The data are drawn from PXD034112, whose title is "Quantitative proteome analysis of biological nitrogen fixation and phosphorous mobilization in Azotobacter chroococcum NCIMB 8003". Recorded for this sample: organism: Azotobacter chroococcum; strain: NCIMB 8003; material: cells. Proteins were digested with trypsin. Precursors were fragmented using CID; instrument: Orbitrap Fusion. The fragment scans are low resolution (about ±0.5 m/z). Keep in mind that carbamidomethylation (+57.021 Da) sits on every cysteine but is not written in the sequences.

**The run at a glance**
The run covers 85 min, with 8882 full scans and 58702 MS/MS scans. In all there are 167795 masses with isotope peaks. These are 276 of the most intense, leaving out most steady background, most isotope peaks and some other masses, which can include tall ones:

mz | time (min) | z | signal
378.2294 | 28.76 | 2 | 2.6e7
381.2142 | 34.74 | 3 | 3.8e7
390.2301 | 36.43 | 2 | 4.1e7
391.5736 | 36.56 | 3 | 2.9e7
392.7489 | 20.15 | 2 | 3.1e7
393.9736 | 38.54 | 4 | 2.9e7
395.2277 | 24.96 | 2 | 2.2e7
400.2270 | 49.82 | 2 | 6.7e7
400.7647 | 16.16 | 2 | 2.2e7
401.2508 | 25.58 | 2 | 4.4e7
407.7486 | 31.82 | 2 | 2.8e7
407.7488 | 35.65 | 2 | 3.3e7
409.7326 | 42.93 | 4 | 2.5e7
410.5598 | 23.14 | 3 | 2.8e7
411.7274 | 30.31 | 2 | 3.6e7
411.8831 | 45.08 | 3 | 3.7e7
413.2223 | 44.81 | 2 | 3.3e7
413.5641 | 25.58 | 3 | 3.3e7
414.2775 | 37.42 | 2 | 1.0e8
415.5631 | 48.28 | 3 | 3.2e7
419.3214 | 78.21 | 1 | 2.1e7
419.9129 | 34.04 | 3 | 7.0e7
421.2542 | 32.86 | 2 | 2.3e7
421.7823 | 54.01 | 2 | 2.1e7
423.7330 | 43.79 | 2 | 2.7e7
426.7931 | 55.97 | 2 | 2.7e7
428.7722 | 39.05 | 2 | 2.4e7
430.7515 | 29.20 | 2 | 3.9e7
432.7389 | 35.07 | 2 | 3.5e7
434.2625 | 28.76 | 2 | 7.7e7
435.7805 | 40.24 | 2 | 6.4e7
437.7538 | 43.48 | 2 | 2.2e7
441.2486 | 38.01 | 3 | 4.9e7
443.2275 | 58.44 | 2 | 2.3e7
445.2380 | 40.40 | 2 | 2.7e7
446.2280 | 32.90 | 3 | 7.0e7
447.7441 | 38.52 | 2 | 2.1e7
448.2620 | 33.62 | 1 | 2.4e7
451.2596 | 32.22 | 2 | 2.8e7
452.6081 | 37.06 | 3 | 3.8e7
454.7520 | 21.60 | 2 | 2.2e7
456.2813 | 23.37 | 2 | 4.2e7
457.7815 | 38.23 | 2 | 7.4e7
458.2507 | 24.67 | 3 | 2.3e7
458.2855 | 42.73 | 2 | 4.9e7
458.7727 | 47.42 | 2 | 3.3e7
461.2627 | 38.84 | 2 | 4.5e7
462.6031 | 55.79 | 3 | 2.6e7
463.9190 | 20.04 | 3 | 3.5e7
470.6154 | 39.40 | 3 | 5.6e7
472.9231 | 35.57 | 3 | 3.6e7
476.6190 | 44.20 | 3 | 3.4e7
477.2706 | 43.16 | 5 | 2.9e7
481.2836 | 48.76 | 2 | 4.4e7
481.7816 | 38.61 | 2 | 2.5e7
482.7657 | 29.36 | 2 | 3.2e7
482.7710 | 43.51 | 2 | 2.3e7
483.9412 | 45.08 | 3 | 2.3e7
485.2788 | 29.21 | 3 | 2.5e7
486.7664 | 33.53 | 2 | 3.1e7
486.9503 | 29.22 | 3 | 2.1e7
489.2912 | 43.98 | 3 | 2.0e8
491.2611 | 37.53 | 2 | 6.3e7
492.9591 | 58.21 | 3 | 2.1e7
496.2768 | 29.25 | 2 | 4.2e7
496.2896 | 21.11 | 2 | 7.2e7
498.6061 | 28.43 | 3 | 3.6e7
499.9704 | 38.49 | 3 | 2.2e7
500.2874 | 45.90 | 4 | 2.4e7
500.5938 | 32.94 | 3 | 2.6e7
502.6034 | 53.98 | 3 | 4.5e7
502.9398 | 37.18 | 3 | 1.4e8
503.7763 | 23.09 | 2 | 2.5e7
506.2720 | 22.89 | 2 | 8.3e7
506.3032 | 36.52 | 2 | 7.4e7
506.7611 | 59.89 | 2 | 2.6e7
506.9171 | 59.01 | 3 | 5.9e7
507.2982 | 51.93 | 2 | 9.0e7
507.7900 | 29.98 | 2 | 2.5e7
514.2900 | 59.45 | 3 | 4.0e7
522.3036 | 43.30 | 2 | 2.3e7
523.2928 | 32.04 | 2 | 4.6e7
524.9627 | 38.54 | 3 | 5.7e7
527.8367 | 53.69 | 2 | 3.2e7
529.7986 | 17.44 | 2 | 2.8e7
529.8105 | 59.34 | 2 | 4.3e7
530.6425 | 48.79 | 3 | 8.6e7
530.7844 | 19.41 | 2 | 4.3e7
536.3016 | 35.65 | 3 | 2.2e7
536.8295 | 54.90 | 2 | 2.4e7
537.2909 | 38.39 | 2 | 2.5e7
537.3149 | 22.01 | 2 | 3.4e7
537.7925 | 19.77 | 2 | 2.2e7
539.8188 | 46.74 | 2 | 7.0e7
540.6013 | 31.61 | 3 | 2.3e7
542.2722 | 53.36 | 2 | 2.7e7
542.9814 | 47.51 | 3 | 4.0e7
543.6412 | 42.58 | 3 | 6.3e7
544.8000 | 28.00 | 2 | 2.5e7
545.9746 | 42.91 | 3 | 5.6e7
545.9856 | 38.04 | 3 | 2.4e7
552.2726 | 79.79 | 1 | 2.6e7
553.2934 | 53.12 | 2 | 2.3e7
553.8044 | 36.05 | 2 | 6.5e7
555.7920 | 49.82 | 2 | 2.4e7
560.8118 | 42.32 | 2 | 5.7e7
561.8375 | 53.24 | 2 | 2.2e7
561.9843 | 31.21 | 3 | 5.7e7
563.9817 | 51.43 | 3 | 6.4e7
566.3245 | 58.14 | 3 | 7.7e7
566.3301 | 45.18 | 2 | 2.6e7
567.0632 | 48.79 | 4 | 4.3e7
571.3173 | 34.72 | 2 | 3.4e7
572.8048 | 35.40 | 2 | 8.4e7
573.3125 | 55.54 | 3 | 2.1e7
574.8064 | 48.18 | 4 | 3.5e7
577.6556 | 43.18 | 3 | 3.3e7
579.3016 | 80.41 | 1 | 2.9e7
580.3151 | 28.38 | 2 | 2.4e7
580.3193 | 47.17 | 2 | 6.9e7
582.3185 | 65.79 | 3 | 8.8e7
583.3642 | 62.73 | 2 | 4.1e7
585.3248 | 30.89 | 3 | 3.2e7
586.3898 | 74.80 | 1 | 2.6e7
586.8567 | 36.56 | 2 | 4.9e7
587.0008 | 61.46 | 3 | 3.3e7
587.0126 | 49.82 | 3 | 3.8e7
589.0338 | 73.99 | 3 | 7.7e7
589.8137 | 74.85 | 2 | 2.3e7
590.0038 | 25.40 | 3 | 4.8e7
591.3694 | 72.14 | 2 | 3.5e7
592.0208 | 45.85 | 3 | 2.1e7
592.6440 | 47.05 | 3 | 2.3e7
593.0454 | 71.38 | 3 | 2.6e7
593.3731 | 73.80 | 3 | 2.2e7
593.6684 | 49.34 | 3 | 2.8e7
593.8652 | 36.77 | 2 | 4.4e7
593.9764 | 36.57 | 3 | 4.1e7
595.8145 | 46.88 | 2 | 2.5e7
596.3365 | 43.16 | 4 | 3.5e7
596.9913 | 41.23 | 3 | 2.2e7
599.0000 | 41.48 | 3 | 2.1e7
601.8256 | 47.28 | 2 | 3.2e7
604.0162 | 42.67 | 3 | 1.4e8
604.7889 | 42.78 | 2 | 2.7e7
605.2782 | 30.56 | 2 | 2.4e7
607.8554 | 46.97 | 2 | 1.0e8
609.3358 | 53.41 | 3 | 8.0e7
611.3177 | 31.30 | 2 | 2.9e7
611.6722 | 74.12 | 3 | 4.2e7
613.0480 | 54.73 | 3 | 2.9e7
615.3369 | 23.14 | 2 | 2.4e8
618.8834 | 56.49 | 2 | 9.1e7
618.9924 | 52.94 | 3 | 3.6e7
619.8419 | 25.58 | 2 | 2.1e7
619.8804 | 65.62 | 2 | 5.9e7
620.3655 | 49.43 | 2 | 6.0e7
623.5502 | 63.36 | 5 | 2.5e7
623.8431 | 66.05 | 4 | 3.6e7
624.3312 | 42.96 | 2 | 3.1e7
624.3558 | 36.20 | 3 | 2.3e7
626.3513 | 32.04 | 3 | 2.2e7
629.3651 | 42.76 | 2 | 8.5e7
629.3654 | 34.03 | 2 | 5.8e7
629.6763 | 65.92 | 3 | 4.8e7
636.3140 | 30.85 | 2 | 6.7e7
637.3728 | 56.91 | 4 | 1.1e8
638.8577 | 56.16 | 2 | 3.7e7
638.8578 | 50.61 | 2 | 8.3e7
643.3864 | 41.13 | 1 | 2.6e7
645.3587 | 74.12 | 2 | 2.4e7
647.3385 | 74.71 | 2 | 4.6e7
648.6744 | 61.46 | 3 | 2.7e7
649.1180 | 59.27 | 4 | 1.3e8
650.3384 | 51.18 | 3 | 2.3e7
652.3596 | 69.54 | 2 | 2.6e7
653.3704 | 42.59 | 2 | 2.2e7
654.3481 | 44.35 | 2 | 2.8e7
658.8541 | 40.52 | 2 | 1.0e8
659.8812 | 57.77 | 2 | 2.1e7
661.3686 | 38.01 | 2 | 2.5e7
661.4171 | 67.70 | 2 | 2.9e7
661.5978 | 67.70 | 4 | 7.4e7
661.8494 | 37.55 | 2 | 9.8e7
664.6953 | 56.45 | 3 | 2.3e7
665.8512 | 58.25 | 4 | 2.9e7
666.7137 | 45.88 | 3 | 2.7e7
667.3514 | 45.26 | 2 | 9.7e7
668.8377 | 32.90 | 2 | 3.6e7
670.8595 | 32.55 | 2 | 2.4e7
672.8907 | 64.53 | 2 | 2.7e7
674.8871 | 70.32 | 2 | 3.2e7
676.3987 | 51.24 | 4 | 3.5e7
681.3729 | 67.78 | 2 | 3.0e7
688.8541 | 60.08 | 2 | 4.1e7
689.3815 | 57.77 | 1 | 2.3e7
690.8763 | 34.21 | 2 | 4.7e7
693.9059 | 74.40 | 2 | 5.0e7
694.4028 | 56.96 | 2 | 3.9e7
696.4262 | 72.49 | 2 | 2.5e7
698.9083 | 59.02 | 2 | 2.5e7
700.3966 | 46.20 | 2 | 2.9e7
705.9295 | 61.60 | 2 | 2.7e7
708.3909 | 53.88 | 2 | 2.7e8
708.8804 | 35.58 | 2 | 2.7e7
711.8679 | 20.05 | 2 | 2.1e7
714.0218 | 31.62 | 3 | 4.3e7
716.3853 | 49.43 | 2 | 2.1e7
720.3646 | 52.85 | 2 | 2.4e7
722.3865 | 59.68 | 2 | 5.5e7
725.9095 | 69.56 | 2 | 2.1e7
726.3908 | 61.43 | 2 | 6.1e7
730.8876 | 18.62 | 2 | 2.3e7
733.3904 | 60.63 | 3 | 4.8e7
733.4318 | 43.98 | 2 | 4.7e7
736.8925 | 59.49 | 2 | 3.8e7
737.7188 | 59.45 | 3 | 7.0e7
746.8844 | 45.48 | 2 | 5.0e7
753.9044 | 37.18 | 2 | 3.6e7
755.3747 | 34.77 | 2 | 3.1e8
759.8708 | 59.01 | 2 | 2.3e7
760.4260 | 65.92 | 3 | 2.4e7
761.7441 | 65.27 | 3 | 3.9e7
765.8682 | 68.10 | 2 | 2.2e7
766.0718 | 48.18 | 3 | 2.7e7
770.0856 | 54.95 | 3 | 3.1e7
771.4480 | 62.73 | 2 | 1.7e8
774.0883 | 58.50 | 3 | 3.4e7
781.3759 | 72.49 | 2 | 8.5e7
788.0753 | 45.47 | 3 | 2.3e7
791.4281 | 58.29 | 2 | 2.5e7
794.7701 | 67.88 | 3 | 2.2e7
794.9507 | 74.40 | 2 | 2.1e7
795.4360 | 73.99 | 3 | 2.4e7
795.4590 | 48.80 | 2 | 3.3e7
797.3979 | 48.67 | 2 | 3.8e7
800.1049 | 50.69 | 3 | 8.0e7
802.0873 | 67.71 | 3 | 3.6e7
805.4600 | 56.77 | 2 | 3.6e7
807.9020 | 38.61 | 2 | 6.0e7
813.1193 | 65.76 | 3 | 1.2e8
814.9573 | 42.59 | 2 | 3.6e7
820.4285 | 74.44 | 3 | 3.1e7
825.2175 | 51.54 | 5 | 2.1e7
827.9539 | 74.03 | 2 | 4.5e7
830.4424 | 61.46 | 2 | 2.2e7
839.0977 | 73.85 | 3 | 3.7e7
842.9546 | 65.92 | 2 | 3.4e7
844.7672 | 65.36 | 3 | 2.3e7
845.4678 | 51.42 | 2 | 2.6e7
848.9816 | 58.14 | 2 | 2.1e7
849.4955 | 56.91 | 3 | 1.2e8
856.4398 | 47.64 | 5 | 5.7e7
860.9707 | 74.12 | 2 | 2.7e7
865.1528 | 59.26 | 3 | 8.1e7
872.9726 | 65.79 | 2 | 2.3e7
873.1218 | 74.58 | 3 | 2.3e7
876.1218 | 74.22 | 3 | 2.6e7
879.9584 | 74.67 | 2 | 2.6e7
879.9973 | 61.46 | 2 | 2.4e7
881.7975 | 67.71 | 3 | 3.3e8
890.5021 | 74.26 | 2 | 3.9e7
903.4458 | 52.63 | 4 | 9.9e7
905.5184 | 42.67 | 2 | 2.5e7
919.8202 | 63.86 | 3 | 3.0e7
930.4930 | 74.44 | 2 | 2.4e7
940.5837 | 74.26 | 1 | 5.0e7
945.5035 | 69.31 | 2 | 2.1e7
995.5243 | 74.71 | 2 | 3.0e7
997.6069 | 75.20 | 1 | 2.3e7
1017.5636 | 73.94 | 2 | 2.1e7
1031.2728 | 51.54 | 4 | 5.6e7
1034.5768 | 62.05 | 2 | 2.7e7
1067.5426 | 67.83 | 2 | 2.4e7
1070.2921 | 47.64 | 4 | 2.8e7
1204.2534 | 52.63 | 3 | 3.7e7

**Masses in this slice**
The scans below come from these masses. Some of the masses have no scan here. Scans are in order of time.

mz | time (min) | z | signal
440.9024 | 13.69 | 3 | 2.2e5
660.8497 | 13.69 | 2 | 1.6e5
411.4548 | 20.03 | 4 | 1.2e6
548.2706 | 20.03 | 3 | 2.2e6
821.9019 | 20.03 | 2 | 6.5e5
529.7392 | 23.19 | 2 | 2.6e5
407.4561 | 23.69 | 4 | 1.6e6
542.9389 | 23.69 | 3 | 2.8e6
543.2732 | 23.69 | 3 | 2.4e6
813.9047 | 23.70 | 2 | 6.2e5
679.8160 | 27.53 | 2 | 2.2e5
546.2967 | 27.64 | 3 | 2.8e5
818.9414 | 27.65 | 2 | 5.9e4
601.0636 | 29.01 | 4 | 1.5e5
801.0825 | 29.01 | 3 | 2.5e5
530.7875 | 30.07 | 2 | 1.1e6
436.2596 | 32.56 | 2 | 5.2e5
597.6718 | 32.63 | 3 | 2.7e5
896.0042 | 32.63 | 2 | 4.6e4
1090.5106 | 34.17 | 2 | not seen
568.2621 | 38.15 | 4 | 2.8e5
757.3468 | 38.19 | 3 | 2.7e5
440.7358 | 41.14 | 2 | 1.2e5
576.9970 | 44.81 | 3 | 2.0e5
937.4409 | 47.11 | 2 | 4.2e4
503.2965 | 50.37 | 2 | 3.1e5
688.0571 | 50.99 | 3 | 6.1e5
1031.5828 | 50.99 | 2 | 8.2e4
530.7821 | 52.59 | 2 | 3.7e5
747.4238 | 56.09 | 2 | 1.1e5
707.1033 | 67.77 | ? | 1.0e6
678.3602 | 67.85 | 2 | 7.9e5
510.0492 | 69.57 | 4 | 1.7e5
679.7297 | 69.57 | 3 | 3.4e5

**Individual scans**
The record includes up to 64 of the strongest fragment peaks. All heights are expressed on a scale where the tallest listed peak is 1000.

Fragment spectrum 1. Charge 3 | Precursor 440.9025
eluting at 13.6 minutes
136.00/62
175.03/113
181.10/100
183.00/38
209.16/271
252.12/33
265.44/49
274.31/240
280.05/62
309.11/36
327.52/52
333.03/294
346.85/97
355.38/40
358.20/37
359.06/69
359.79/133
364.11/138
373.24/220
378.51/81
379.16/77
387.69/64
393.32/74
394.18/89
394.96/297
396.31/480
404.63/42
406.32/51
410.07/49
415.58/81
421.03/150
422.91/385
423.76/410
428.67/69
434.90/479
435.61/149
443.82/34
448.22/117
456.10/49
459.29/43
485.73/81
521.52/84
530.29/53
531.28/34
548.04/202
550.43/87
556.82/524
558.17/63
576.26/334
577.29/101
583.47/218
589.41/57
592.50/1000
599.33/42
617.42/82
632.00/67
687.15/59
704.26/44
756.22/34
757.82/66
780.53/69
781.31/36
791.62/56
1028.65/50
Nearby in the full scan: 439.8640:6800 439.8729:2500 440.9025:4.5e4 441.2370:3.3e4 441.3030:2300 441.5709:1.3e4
Sequence: HAALHSQKDASR
Confidence in the match: 99%
Matched peaks:
m/z 592.50: y11^2
m/z 556.82: y10^2
m/z 396.31: y7^2
m/z 434.90: precursor-18^3
m/z 576.26: y5
m/z 333.03: y3
m/z 209.16: b2
m/z 373.24: b7^2
m/z 583.47: y11-18^2
m/z 364.11: b7-18^2
m/z 448.22: y4
m/z 175.03: y1
m/z 577.29: y5 isotope
m/z 181.10: a2
m/z 521.52: y9^2 or b10-18^2
m/z 617.42: b6
m/z 485.73: b9-18^2
m/z 393.32: b4
m/z 558.17: y5-18
m/z 280.05: b3
m/z 704.26: y6
m/z 599.33: b6-18
m/z 309.11: b6^2
m/z 252.12: a3

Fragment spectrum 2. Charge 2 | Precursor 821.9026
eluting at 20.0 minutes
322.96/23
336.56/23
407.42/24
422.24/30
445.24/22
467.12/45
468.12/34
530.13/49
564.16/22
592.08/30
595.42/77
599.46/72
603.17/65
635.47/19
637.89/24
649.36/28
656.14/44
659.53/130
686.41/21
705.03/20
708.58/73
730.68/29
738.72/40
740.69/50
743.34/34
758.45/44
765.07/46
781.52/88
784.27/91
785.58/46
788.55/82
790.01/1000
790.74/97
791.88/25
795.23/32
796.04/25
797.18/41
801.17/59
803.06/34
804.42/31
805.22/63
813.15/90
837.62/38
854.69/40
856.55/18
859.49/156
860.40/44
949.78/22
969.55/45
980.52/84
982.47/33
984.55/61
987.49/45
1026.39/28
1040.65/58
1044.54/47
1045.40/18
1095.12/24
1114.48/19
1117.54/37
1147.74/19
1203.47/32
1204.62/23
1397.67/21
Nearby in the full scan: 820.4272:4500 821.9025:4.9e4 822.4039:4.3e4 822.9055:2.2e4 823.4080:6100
Sequence: LNFSHGKAEEHM[Oxidation]AR
Confidence in the match: 99%
Matched peaks:
m/z 859.49: y7
m/z 659.53: y5
m/z 784.27: b7
m/z 813.15: precursor-18^2
m/z 788.55: y6
m/z 708.58: y12^2
m/z 599.46: b5
m/z 984.55: b9
m/z 530.13: y4
m/z 1044.54: y9
m/z 987.49: y8
m/z 969.55: y8-18
m/z 860.40: y7 isotope
m/z 837.62: b8-18
m/z 445.24: b4-17
m/z 1045.40: y9 isotope

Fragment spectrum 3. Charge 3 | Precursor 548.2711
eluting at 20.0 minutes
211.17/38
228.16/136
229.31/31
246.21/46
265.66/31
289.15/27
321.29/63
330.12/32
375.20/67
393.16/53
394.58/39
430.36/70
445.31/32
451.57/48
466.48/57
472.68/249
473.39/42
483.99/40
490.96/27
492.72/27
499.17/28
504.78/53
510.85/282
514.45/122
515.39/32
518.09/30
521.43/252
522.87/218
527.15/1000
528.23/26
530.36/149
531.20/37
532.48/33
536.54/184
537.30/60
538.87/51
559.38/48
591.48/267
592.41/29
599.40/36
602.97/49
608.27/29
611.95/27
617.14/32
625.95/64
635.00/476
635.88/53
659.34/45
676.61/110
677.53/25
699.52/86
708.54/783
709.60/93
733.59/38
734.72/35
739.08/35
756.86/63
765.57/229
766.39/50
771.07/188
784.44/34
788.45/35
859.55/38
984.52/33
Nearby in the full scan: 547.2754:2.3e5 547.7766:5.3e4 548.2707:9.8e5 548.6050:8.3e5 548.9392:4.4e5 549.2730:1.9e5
Same neutral mass as scan 2, in a different charge state and at about the same time. Recurring here: scan 2's b5, b7, b9, y4, y5, y6 and y12^2.
Sequence: LNFSHGKAEEHM[Oxidation]AR
Confidence in the match: 99%
Matched peaks:
m/z 708.54: y12^2
m/z 635.00: y11^2
m/z 510.85: y13^3
m/z 591.48: y10^2
m/z 472.68: y12^3
m/z 765.57: y13^2
m/z 522.87: y9^2
m/z 530.36: y4
m/z 228.16: b2
m/z 699.52: b12^2 or y12-18^2
m/z 430.36: y7^2
m/z 393.16: y3
m/z 246.21: y2
m/z 659.34: y5
m/z 211.17: b2-17
m/z 531.20: y4 isotope
m/z 599.40: b5
m/z 788.45: y6
m/z 784.44: b7
m/z 984.52: b9
m/z 492.72: b9^2

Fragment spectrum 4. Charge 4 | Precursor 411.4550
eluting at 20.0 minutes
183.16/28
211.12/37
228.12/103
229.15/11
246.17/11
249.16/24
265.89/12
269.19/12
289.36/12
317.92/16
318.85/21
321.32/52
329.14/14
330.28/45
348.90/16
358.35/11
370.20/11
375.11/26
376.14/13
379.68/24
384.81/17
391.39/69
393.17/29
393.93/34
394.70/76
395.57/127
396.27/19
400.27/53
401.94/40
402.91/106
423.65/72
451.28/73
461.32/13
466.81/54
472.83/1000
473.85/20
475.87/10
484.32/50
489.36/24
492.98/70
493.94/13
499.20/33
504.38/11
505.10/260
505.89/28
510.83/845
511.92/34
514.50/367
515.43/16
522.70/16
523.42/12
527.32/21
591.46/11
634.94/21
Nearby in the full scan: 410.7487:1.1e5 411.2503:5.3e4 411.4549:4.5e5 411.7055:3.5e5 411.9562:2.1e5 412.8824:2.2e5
Same neutral mass as scan 3, in a different charge state and at about the same time. Recurring here: that scan's b2, b9^2, y3, y11^2, y12^3 and y13^3.
Sequence: LNFSHGKAEEHM[Oxidation]AR
Confidence in the match: 99%
Matched peaks:
m/z 472.83: y12^3
m/z 510.83: y13^3
m/z 228.12: b2
m/z 492.98: b9^2
m/z 211.12: b2-17
m/z 393.17: y3
m/z 634.94: y11^2

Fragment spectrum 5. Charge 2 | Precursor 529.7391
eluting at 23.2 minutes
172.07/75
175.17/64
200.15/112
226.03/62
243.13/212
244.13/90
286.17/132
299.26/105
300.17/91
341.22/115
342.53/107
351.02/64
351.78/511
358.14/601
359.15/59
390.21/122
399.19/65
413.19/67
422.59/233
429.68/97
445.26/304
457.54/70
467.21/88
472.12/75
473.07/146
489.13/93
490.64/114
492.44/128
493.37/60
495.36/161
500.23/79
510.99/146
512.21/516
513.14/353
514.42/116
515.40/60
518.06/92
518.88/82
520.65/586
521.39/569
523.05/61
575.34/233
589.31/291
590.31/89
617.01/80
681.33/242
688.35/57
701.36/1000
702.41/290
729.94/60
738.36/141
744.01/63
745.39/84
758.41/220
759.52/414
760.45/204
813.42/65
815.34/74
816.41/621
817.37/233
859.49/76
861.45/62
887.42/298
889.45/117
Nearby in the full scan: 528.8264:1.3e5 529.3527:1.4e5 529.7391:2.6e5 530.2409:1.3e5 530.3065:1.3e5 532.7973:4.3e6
Sequence: NGADPDMNPK
Confidence in the match: 99%
Matched peaks:
m/z 701.36: y6
m/z 816.41: y7
m/z 358.14: b4 or y3
m/z 520.65: precursor-18^2
m/z 887.42: y8
m/z 702.41: y6 isotope
m/z 817.37: y7 isotope
m/z 243.13: b3
m/z 341.22: y3-17 or b4-17
m/z 489.13: y4
m/z 172.07: b2
m/z 815.34: b8
m/z 226.03: b3-17

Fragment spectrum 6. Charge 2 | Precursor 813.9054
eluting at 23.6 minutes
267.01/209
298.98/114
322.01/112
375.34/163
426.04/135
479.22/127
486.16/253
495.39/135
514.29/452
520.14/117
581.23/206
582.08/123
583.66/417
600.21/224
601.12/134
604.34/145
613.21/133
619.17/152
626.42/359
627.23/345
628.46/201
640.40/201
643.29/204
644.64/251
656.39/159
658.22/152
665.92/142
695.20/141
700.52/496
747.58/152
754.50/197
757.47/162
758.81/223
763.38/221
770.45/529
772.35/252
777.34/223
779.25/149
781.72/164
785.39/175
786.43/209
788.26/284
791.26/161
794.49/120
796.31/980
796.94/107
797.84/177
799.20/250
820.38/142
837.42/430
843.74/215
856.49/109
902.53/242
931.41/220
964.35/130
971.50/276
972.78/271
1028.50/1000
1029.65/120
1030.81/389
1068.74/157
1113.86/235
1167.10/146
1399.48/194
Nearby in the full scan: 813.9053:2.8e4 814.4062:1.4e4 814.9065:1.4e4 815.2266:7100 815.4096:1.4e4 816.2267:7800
Against scan 2, this peptide measures about 15.99 Da lighter. Shifted by that mass: that scan's y4 to 514.29, y5 to 643.29, y6 to 772.35, y8 to 971.50, y9 to 1028.50.
Sequence: LNFSHGKAEEHMAR
Confidence in the match: 99%
Matched peaks:
m/z 1028.50: y9
m/z 700.52: y12^2
m/z 514.29: y4
m/z 837.42: b8-18
m/z 583.66: y10^2
m/z 971.50: y8
m/z 772.35: y6
m/z 581.23: b5-18
m/z 643.29: y5
m/z 375.34: b3
m/z 757.47: y13^2
m/z 656.39: b6
m/z 1029.65: y9 isotope

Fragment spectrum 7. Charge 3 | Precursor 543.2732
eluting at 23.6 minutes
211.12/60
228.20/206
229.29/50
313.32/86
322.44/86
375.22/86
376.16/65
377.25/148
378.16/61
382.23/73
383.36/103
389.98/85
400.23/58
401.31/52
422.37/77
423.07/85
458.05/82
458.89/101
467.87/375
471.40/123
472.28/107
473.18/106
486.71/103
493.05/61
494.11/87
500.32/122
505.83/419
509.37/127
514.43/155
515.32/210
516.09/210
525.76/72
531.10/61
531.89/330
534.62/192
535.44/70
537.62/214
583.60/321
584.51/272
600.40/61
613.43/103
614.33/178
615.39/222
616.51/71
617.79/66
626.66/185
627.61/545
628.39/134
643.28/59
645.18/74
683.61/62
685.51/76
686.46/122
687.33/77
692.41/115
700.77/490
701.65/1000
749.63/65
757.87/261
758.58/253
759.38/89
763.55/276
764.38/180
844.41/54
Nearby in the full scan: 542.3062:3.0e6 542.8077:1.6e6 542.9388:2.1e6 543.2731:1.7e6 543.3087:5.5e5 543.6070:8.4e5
Sequence: LNFSHGKAEEHMAR picked at isotope +1
Confidence in the match: 98%
Matched peaks:
m/z 700.77: y12^2
m/z 583.60: y10^2
m/z 228.20: b2
m/z 514.43: y4
m/z 377.25: y3
m/z 486.71: y8^2
m/z 375.22: b3
m/z 322.44: y5^2
m/z 422.37: y7^2
m/z 493.05: b9^2
m/z 211.12: b2-17
m/z 643.28: y5

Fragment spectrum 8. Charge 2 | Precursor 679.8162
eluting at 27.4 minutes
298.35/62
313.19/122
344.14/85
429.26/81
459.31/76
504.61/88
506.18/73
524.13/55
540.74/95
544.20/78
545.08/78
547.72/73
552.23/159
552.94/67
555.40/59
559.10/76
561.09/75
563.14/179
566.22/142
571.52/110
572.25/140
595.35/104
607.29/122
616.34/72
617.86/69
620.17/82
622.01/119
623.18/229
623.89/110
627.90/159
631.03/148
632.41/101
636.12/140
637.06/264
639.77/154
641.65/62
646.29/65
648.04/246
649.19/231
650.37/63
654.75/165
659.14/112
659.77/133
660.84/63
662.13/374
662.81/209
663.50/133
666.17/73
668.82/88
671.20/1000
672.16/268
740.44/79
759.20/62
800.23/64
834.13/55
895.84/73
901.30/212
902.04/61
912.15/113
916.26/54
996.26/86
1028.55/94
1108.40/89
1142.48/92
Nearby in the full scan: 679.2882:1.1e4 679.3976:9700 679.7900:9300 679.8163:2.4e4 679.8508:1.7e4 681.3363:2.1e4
Sequence: SENQTYDSSSIK
Confidence in the match: 90%
Matched peaks:
m/z 671.20: precursor-18^2
m/z 313.19: b3-18
m/z 1028.55: y9
m/z 1142.48: y10
m/z 459.31: b4

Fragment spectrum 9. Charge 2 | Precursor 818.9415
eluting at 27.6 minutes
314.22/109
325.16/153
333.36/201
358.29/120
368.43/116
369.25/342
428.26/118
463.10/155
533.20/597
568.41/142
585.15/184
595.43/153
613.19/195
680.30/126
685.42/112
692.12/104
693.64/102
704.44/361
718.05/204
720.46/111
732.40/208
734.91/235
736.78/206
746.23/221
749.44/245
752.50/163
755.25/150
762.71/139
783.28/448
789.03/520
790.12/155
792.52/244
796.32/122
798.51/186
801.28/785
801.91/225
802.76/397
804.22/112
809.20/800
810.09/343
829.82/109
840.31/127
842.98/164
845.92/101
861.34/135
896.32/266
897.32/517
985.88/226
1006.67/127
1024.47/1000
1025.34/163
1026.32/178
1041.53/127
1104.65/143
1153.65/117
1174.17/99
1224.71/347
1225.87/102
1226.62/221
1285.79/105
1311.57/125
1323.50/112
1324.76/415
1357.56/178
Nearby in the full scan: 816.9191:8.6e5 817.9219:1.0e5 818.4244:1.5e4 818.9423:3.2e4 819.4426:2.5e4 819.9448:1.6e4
Sequence: GKQVTVKFTDAEGEK
Confidence in the match: 99%
Matched peaks:
m/z 1024.47: y9
m/z 533.20: y5
m/z 1224.71: y11
m/z 896.32: y8
m/z 749.44: y7
m/z 732.40: y7-17
m/z 333.36: y3
m/z 613.19: b6 or y11^2
m/z 1025.34: y9 isotope
m/z 595.43: b6-18
m/z 1104.65: b10
m/z 314.22: b3
m/z 1225.87: y11 isotope

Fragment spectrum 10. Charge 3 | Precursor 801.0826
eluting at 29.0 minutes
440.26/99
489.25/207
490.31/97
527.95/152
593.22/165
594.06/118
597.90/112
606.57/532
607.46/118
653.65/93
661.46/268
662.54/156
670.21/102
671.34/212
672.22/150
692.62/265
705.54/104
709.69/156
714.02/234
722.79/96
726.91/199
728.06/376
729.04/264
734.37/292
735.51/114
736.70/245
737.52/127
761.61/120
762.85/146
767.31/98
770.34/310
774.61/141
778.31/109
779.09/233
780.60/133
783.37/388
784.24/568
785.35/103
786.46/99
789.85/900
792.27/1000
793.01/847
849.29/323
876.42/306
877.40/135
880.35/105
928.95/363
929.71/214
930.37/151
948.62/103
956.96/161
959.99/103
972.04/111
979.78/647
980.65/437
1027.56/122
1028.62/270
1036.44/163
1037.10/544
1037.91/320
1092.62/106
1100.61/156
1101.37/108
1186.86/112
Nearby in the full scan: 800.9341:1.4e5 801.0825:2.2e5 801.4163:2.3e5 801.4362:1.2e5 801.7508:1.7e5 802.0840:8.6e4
Sequence: SNQNTCINQRPLVSKGDQVSR
Confidence in the match: 99%
Matched peaks:
m/z 792.27: y14^2
m/z 979.78: y17^2
m/z 928.95: y16^2
m/z 849.29: y15^2
m/z 876.42: y8
m/z 661.46: y6
m/z 714.02: b12^2
m/z 489.25: y4
m/z 1100.61: y19^2
m/z 877.40: y8 isotope

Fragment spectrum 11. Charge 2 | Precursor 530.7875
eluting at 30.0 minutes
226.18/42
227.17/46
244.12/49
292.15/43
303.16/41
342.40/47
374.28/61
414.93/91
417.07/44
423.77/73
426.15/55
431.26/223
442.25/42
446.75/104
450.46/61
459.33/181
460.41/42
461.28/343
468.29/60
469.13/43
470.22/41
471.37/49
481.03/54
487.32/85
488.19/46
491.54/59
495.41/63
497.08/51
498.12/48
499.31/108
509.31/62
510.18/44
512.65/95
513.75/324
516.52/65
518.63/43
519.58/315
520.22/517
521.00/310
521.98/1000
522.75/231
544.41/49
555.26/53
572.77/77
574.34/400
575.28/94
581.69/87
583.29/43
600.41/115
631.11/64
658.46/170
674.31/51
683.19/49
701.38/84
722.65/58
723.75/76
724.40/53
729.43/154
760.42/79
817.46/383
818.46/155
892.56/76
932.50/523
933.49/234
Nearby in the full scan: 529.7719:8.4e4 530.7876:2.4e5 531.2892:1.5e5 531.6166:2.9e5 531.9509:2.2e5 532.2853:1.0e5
Sequence: KDGWLSAQR
Confidence in the match: 99%
Matched peaks:
m/z 521.98: precursor-18^2
m/z 932.50: y8
m/z 574.34: y5
m/z 817.46: y7
m/z 461.28: y4
m/z 933.49: y8 isotope
m/z 818.46: y7 isotope
m/z 600.41: b5
m/z 575.28: y5 isotope
m/z 487.32: b4
m/z 760.42: y6
m/z 374.28: y3
m/z 244.12: b2
m/z 227.17: b2-17
m/z 583.29: b5-17
m/z 226.18: b2-18
m/z 303.16: y2

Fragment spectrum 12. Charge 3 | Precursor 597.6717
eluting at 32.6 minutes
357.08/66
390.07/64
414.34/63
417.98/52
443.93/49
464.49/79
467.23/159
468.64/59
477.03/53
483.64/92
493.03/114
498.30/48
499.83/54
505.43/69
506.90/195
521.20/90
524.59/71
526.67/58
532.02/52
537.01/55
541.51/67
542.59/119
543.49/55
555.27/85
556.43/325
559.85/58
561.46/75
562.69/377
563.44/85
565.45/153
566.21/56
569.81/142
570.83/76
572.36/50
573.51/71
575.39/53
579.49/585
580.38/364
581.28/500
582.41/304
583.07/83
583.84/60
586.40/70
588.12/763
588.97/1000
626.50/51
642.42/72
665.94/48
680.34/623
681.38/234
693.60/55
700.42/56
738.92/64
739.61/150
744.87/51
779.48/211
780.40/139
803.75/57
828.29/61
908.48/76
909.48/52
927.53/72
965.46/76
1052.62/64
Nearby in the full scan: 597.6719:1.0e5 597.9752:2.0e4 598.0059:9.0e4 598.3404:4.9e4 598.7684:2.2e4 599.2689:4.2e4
Sequence: AIKKGAGLSGEVVNYER
Confidence in the match: 99%
Matched peaks:
m/z 680.34: y5
m/z 581.28: y4
m/z 556.43: b12^2
m/z 681.38: y5 isotope
m/z 779.48: y6
m/z 506.90: b11^2
m/z 467.23: y3
m/z 739.61: b8
m/z 780.40: y6 isotope
m/z 483.64: y8^2
m/z 908.48: y7
m/z 965.46: y8
m/z 1052.62: y9
m/z 909.48: y7 isotope
m/z 626.50: b7

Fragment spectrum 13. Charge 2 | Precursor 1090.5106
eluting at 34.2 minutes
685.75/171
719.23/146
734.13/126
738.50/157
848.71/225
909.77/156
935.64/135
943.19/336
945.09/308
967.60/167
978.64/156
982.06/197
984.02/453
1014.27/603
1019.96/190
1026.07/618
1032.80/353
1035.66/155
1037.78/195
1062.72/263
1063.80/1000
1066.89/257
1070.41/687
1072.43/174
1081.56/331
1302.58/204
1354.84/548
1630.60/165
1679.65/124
Sequence: unknown

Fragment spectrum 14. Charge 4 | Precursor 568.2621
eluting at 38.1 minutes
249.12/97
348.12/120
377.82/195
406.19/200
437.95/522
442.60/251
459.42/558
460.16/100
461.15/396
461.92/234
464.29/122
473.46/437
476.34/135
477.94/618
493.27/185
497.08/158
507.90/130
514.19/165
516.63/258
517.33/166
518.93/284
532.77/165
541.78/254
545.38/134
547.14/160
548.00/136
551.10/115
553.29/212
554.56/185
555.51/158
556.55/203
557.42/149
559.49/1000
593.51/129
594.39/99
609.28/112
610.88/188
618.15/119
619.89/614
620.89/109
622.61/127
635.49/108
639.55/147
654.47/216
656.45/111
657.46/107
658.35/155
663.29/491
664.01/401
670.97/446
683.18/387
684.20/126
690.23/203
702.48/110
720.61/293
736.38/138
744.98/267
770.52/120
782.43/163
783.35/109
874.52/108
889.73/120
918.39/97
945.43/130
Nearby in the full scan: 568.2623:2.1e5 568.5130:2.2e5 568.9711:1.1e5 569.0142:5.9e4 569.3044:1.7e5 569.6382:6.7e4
Sequence: SDLRYFYSDSDGKNESSSGR
Confidence in the match: 99%
Matched peaks:
m/z 619.89: y12^2
m/z 663.29: y13^2
m/z 473.46: b7^2
m/z 461.15: y9^2
m/z 518.93: y10^2
m/z 744.98: y14^2
m/z 406.19: y4
m/z 493.27: y5
m/z 782.43: b6
m/z 736.38: y7
m/z 945.43: b7
m/z 889.73: b15^2

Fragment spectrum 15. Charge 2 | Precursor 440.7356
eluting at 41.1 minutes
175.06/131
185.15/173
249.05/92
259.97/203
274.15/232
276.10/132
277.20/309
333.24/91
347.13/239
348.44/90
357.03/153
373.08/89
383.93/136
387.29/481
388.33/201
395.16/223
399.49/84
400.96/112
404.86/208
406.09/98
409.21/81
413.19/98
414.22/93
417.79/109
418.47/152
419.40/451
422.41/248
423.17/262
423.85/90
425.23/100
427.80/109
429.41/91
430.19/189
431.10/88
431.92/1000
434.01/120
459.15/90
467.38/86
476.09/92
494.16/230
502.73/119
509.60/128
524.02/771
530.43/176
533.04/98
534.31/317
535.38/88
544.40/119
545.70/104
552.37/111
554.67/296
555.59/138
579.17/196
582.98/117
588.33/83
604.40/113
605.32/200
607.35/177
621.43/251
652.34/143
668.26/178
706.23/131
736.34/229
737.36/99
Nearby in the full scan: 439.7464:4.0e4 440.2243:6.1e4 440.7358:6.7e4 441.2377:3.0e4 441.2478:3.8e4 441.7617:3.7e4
Sequence: SGDSFLVR
Confidence in the match: 99%
Matched peaks:
m/z 431.92: precursor-18^2
m/z 387.29: y3
m/z 534.31: y4
m/z 621.43: y5
m/z 347.13: b4
m/z 274.15: y2
m/z 494.16: b5
m/z 736.34: y6
m/z 259.97: b3
m/z 175.06: y1
m/z 706.23: b7
m/z 737.36: y6 isotope
m/z 535.38: y4 isotope

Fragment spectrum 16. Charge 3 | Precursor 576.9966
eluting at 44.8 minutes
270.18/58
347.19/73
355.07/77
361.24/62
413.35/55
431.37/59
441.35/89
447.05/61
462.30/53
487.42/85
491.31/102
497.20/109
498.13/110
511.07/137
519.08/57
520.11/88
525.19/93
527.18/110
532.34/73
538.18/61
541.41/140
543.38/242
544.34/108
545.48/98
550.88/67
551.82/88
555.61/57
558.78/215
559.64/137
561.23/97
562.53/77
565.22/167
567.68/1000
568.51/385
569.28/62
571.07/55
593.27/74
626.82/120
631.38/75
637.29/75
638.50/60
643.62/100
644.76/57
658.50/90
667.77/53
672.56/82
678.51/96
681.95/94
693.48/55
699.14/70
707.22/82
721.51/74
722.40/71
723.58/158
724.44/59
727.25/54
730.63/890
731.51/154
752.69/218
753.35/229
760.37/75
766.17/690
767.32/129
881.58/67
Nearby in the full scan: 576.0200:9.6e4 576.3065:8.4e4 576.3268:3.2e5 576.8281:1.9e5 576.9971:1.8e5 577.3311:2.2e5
Sequence: TPAPTSPAFVEVGKTVK
Confidence in the match: 99%
Matched peaks:
m/z 730.63: y14^2
m/z 766.17: y15^2
m/z 511.07: y15^3
m/z 681.95: y13^2
m/z 487.42: y14^3
m/z 760.37: y7
m/z 347.19: y3
m/z 532.34: y5
m/z 270.18: b3

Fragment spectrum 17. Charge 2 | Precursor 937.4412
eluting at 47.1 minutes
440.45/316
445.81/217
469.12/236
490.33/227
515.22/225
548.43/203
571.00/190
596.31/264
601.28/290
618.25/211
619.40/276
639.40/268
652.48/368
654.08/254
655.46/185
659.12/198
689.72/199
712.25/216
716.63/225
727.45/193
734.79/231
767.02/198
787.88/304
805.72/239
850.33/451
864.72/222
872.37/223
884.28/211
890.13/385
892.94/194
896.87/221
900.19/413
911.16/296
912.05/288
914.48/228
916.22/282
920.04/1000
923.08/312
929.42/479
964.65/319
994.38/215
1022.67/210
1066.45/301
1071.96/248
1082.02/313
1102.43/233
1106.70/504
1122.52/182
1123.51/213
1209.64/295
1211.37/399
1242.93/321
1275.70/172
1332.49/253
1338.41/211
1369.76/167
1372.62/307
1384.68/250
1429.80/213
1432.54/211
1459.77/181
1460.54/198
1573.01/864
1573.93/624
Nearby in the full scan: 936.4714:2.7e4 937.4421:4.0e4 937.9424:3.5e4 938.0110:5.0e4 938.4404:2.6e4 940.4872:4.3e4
Sequence: VAMISYSTGDSGSGAEVDK
Confidence in the match: 90%
Matched peaks:
m/z 1573.01: y16
m/z 1573.93: y16 isotope
m/z 964.65: y10
m/z 1372.62: y14
m/z 1209.64: y13
m/z 1384.68: b15
m/z 490.33: y4
m/z 618.25: y6
m/z 1122.52: y12
m/z 1459.77: y15

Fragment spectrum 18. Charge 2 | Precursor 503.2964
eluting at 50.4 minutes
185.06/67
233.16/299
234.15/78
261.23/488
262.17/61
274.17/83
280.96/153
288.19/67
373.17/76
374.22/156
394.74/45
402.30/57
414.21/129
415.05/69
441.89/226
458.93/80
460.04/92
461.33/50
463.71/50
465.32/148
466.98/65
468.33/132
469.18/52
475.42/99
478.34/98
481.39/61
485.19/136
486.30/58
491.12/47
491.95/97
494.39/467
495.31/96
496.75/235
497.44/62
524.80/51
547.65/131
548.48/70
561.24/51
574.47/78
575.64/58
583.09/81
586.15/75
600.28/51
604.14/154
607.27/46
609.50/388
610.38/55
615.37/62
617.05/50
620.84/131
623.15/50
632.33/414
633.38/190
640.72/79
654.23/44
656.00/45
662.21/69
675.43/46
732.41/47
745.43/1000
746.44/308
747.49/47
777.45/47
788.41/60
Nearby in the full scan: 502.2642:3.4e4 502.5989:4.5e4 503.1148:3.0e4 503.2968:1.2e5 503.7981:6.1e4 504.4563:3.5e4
Sequence: FLLETQVR
Confidence in the match: 45%
Matched peaks:
m/z 745.43: y6
m/z 261.23: b2
m/z 494.39: precursor-18^2
m/z 632.33: y5
m/z 746.44: y6 isotope
m/z 233.16: a2
m/z 633.38: y5 isotope
m/z 374.22: b3
m/z 485.19: b4-18 or y4-18
m/z 274.17: y2
m/z 615.37: y5-17
m/z 402.30: y3
m/z 732.41: b6

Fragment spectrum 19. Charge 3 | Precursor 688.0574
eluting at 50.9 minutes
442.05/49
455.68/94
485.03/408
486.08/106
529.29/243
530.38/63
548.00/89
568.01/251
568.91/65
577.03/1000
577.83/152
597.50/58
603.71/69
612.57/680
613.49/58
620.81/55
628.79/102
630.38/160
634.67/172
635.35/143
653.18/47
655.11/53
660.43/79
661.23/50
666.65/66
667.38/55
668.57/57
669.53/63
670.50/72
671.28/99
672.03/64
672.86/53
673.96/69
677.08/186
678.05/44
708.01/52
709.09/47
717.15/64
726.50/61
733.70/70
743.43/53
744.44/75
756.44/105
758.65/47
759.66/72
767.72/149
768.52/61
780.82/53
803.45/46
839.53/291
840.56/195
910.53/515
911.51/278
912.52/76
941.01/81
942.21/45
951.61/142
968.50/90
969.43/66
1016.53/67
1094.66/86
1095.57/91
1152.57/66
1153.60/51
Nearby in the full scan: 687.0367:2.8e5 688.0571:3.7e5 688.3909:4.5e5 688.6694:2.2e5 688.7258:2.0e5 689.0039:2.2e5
Sequence: NQKLIEIAPSPQLTPEQR
Confidence in the match: 90%
Matched peaks:
m/z 577.03: y10^2
m/z 612.57: y11^2
m/z 910.53: b8 or y16^2
m/z 485.03: y8^2
m/z 839.53: b7
m/z 568.01: y10-18^2
m/z 529.29: y4
m/z 840.56: b7 isotope
m/z 630.38: y5
m/z 767.72: b14^2
m/z 968.50: y8
m/z 548.00: b10^2
m/z 1094.66: b10
m/z 969.43: y8 isotope
m/z 1152.57: y10
m/z 530.38: y4 isotope
m/z 726.50: b6
m/z 597.50: b5
m/z 743.43: y6
m/z 1153.60: y10 isotope

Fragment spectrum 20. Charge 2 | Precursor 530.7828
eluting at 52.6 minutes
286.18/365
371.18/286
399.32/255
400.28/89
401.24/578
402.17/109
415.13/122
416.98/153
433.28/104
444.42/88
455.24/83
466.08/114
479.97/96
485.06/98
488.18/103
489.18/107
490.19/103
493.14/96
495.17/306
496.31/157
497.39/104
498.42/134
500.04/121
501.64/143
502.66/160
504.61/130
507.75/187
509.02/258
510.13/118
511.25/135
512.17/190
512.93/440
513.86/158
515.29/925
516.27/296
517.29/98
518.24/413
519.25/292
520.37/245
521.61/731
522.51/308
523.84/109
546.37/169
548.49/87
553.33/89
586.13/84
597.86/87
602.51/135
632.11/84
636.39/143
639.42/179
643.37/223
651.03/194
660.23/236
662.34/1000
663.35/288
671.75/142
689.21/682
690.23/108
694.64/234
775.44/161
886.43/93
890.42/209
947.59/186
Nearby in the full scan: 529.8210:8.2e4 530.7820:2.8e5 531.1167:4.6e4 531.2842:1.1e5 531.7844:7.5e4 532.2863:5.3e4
Sequence: IGDLFNPER
Confidence in the match: 98%
Matched peaks:
m/z 662.34: y5
m/z 515.29: y4
m/z 521.61: precursor-18^2
m/z 401.24: y3
m/z 286.18: b3
m/z 516.27: y4 isotope
m/z 663.35: y5 isotope
m/z 399.32: b4
m/z 643.37: b6-17
m/z 890.42: y7
m/z 947.59: y8
m/z 546.37: b5
m/z 775.44: y6
m/z 402.17: y3 isotope
m/z 886.43: b8
m/z 400.28: b4 isotope

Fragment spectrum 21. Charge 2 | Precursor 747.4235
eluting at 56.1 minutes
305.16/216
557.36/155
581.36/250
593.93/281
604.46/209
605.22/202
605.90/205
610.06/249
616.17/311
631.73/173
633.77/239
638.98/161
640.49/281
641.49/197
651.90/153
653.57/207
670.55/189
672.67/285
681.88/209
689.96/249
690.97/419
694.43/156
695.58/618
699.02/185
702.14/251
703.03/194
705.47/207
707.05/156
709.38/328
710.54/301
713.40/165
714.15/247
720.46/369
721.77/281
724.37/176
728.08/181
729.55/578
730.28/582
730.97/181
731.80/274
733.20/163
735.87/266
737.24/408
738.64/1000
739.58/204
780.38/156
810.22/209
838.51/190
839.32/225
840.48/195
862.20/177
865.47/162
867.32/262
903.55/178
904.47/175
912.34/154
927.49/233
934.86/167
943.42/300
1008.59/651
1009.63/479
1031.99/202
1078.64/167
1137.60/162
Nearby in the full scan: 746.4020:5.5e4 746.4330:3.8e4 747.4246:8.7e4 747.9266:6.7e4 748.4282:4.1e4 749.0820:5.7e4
Sequence: LTAAEGLEKYLGTK
Confidence in the match: 50%
Could also be: ITAAEGLEKYLGTK [50%]
Matched peaks (top candidate):
m/z 738.64: precursor-18^2
m/z 1008.59: y9
m/z 1009.63: y9 isotope
m/z 690.97: y13^2
m/z 709.38: y6
m/z 640.49: y12^2
m/z 581.36: y5
m/z 305.16: y3
m/z 838.51: y7
m/z 1137.60: y10

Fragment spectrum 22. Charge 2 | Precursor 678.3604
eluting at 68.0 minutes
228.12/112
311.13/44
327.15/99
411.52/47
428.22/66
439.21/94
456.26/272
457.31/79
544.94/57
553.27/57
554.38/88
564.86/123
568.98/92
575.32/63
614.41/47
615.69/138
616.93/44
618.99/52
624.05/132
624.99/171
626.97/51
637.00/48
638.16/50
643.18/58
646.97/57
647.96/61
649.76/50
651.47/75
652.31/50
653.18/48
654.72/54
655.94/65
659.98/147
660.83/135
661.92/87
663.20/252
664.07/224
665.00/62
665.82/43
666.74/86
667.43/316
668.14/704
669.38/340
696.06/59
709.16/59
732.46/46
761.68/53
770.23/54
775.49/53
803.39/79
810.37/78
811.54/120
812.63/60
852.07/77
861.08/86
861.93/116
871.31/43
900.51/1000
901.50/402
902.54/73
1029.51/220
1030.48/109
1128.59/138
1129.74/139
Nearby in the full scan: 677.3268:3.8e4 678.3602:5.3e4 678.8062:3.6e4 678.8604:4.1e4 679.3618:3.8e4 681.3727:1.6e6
Sequence: LNVEPDLDVWR
Confidence in the match: 99%
Matched peaks:
m/z 900.51: y7
m/z 668.14: b6
m/z 901.50: y7 isotope
m/z 456.26: b4
m/z 1029.51: y8
m/z 1128.59: y9
m/z 564.86: y9^2
m/z 228.12: b2
m/z 1030.48: y8 isotope
m/z 327.15: b3
m/z 439.21: b4-17
m/z 457.31: b4 isotope
m/z 803.39: y6
m/z 428.22: a4
m/z 575.32: y4
m/z 553.27: b5

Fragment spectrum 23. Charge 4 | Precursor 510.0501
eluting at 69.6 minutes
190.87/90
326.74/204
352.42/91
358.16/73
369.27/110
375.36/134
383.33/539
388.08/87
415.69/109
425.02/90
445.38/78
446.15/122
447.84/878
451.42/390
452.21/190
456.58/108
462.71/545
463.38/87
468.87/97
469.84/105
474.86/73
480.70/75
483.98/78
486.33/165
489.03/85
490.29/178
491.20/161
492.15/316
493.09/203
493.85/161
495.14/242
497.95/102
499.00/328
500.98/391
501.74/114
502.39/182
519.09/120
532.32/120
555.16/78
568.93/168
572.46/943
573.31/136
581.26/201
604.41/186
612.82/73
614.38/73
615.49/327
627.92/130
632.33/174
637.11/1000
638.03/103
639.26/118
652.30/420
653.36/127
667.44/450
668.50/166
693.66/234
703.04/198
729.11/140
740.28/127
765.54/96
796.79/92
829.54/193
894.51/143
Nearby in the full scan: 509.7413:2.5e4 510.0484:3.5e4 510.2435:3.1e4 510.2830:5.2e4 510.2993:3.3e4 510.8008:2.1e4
Sequence: DRLPVALELEADRLASLR
Confidence in the match: 99%
Matched peaks:
m/z 637.11: y11^2
m/z 572.46: y10^2
m/z 447.84: b8^2
m/z 462.71: y12^3
m/z 383.33: b7^2
m/z 652.30: b6
m/z 451.42: y8^2
m/z 693.66: y12^2
m/z 326.74: b6^2
m/z 581.26: b5
m/z 604.41: b11^2
m/z 568.93: b10^2
m/z 894.51: b8
m/z 729.11: y13^2
m/z 375.36: y3
m/z 653.36: b6 isotope
m/z 740.28: b13^2
m/z 446.15: y4
m/z 765.54: b7
m/z 796.79: b14^2
m/z 555.16: b15^3

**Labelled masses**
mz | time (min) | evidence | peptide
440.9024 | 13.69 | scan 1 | HAALHSQKDASR
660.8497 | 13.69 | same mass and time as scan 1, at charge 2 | HAALHSQKDASR
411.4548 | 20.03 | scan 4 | LNFSHGKAEEHM[Oxidation]AR
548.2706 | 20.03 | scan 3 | LNFSHGKAEEHM[Oxidation]AR
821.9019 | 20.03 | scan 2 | LNFSHGKAEEHM[Oxidation]AR
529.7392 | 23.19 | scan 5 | NGADPDMNPK
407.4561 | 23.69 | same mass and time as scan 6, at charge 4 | LNFSHGKAEEHMAR
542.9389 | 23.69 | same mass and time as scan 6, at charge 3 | LNFSHGKAEEHMAR
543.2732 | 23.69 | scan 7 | LNFSHGKAEEHMAR picked at isotope +1
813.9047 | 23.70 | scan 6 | LNFSHGKAEEHMAR
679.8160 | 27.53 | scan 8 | SENQTYDSSSIK
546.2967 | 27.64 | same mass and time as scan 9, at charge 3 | GKQVTVKFTDAEGEK
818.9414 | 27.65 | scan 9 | GKQVTVKFTDAEGEK
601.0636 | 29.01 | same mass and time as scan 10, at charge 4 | SNQNTCINQRPLVSKGDQVSR
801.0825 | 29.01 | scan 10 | SNQNTCINQRPLVSKGDQVSR
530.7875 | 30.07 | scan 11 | KDGWLSAQR
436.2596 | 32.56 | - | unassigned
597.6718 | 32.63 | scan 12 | AIKKGAGLSGEVVNYER
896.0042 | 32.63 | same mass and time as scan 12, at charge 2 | AIKKGAGLSGEVVNYER
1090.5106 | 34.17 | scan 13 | unassigned
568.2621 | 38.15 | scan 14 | SDLRYFYSDSDGKNESSSGR
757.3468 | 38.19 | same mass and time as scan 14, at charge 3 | SDLRYFYSDSDGKNESSSGR
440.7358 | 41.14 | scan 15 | SGDSFLVR
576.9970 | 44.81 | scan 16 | TPAPTSPAFVEVGKTVK
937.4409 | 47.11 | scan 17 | VAMISYSTGDSGSGAEVDK
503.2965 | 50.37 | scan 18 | FLLETQVR (only a guess)
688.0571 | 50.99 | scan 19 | NQKLIEIAPSPQLTPEQR
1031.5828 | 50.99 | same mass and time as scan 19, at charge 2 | NQKLIEIAPSPQLTPEQR
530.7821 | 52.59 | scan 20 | IGDLFNPER
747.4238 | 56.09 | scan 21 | LTAAEGLEKYLGTK (I or L uncertain)
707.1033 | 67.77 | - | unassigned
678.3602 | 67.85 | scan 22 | LNVEPDLDVWR
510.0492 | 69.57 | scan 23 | DRLPVALELEADRLASLR
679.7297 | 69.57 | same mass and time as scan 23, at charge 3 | DRLPVALELEADRLASLR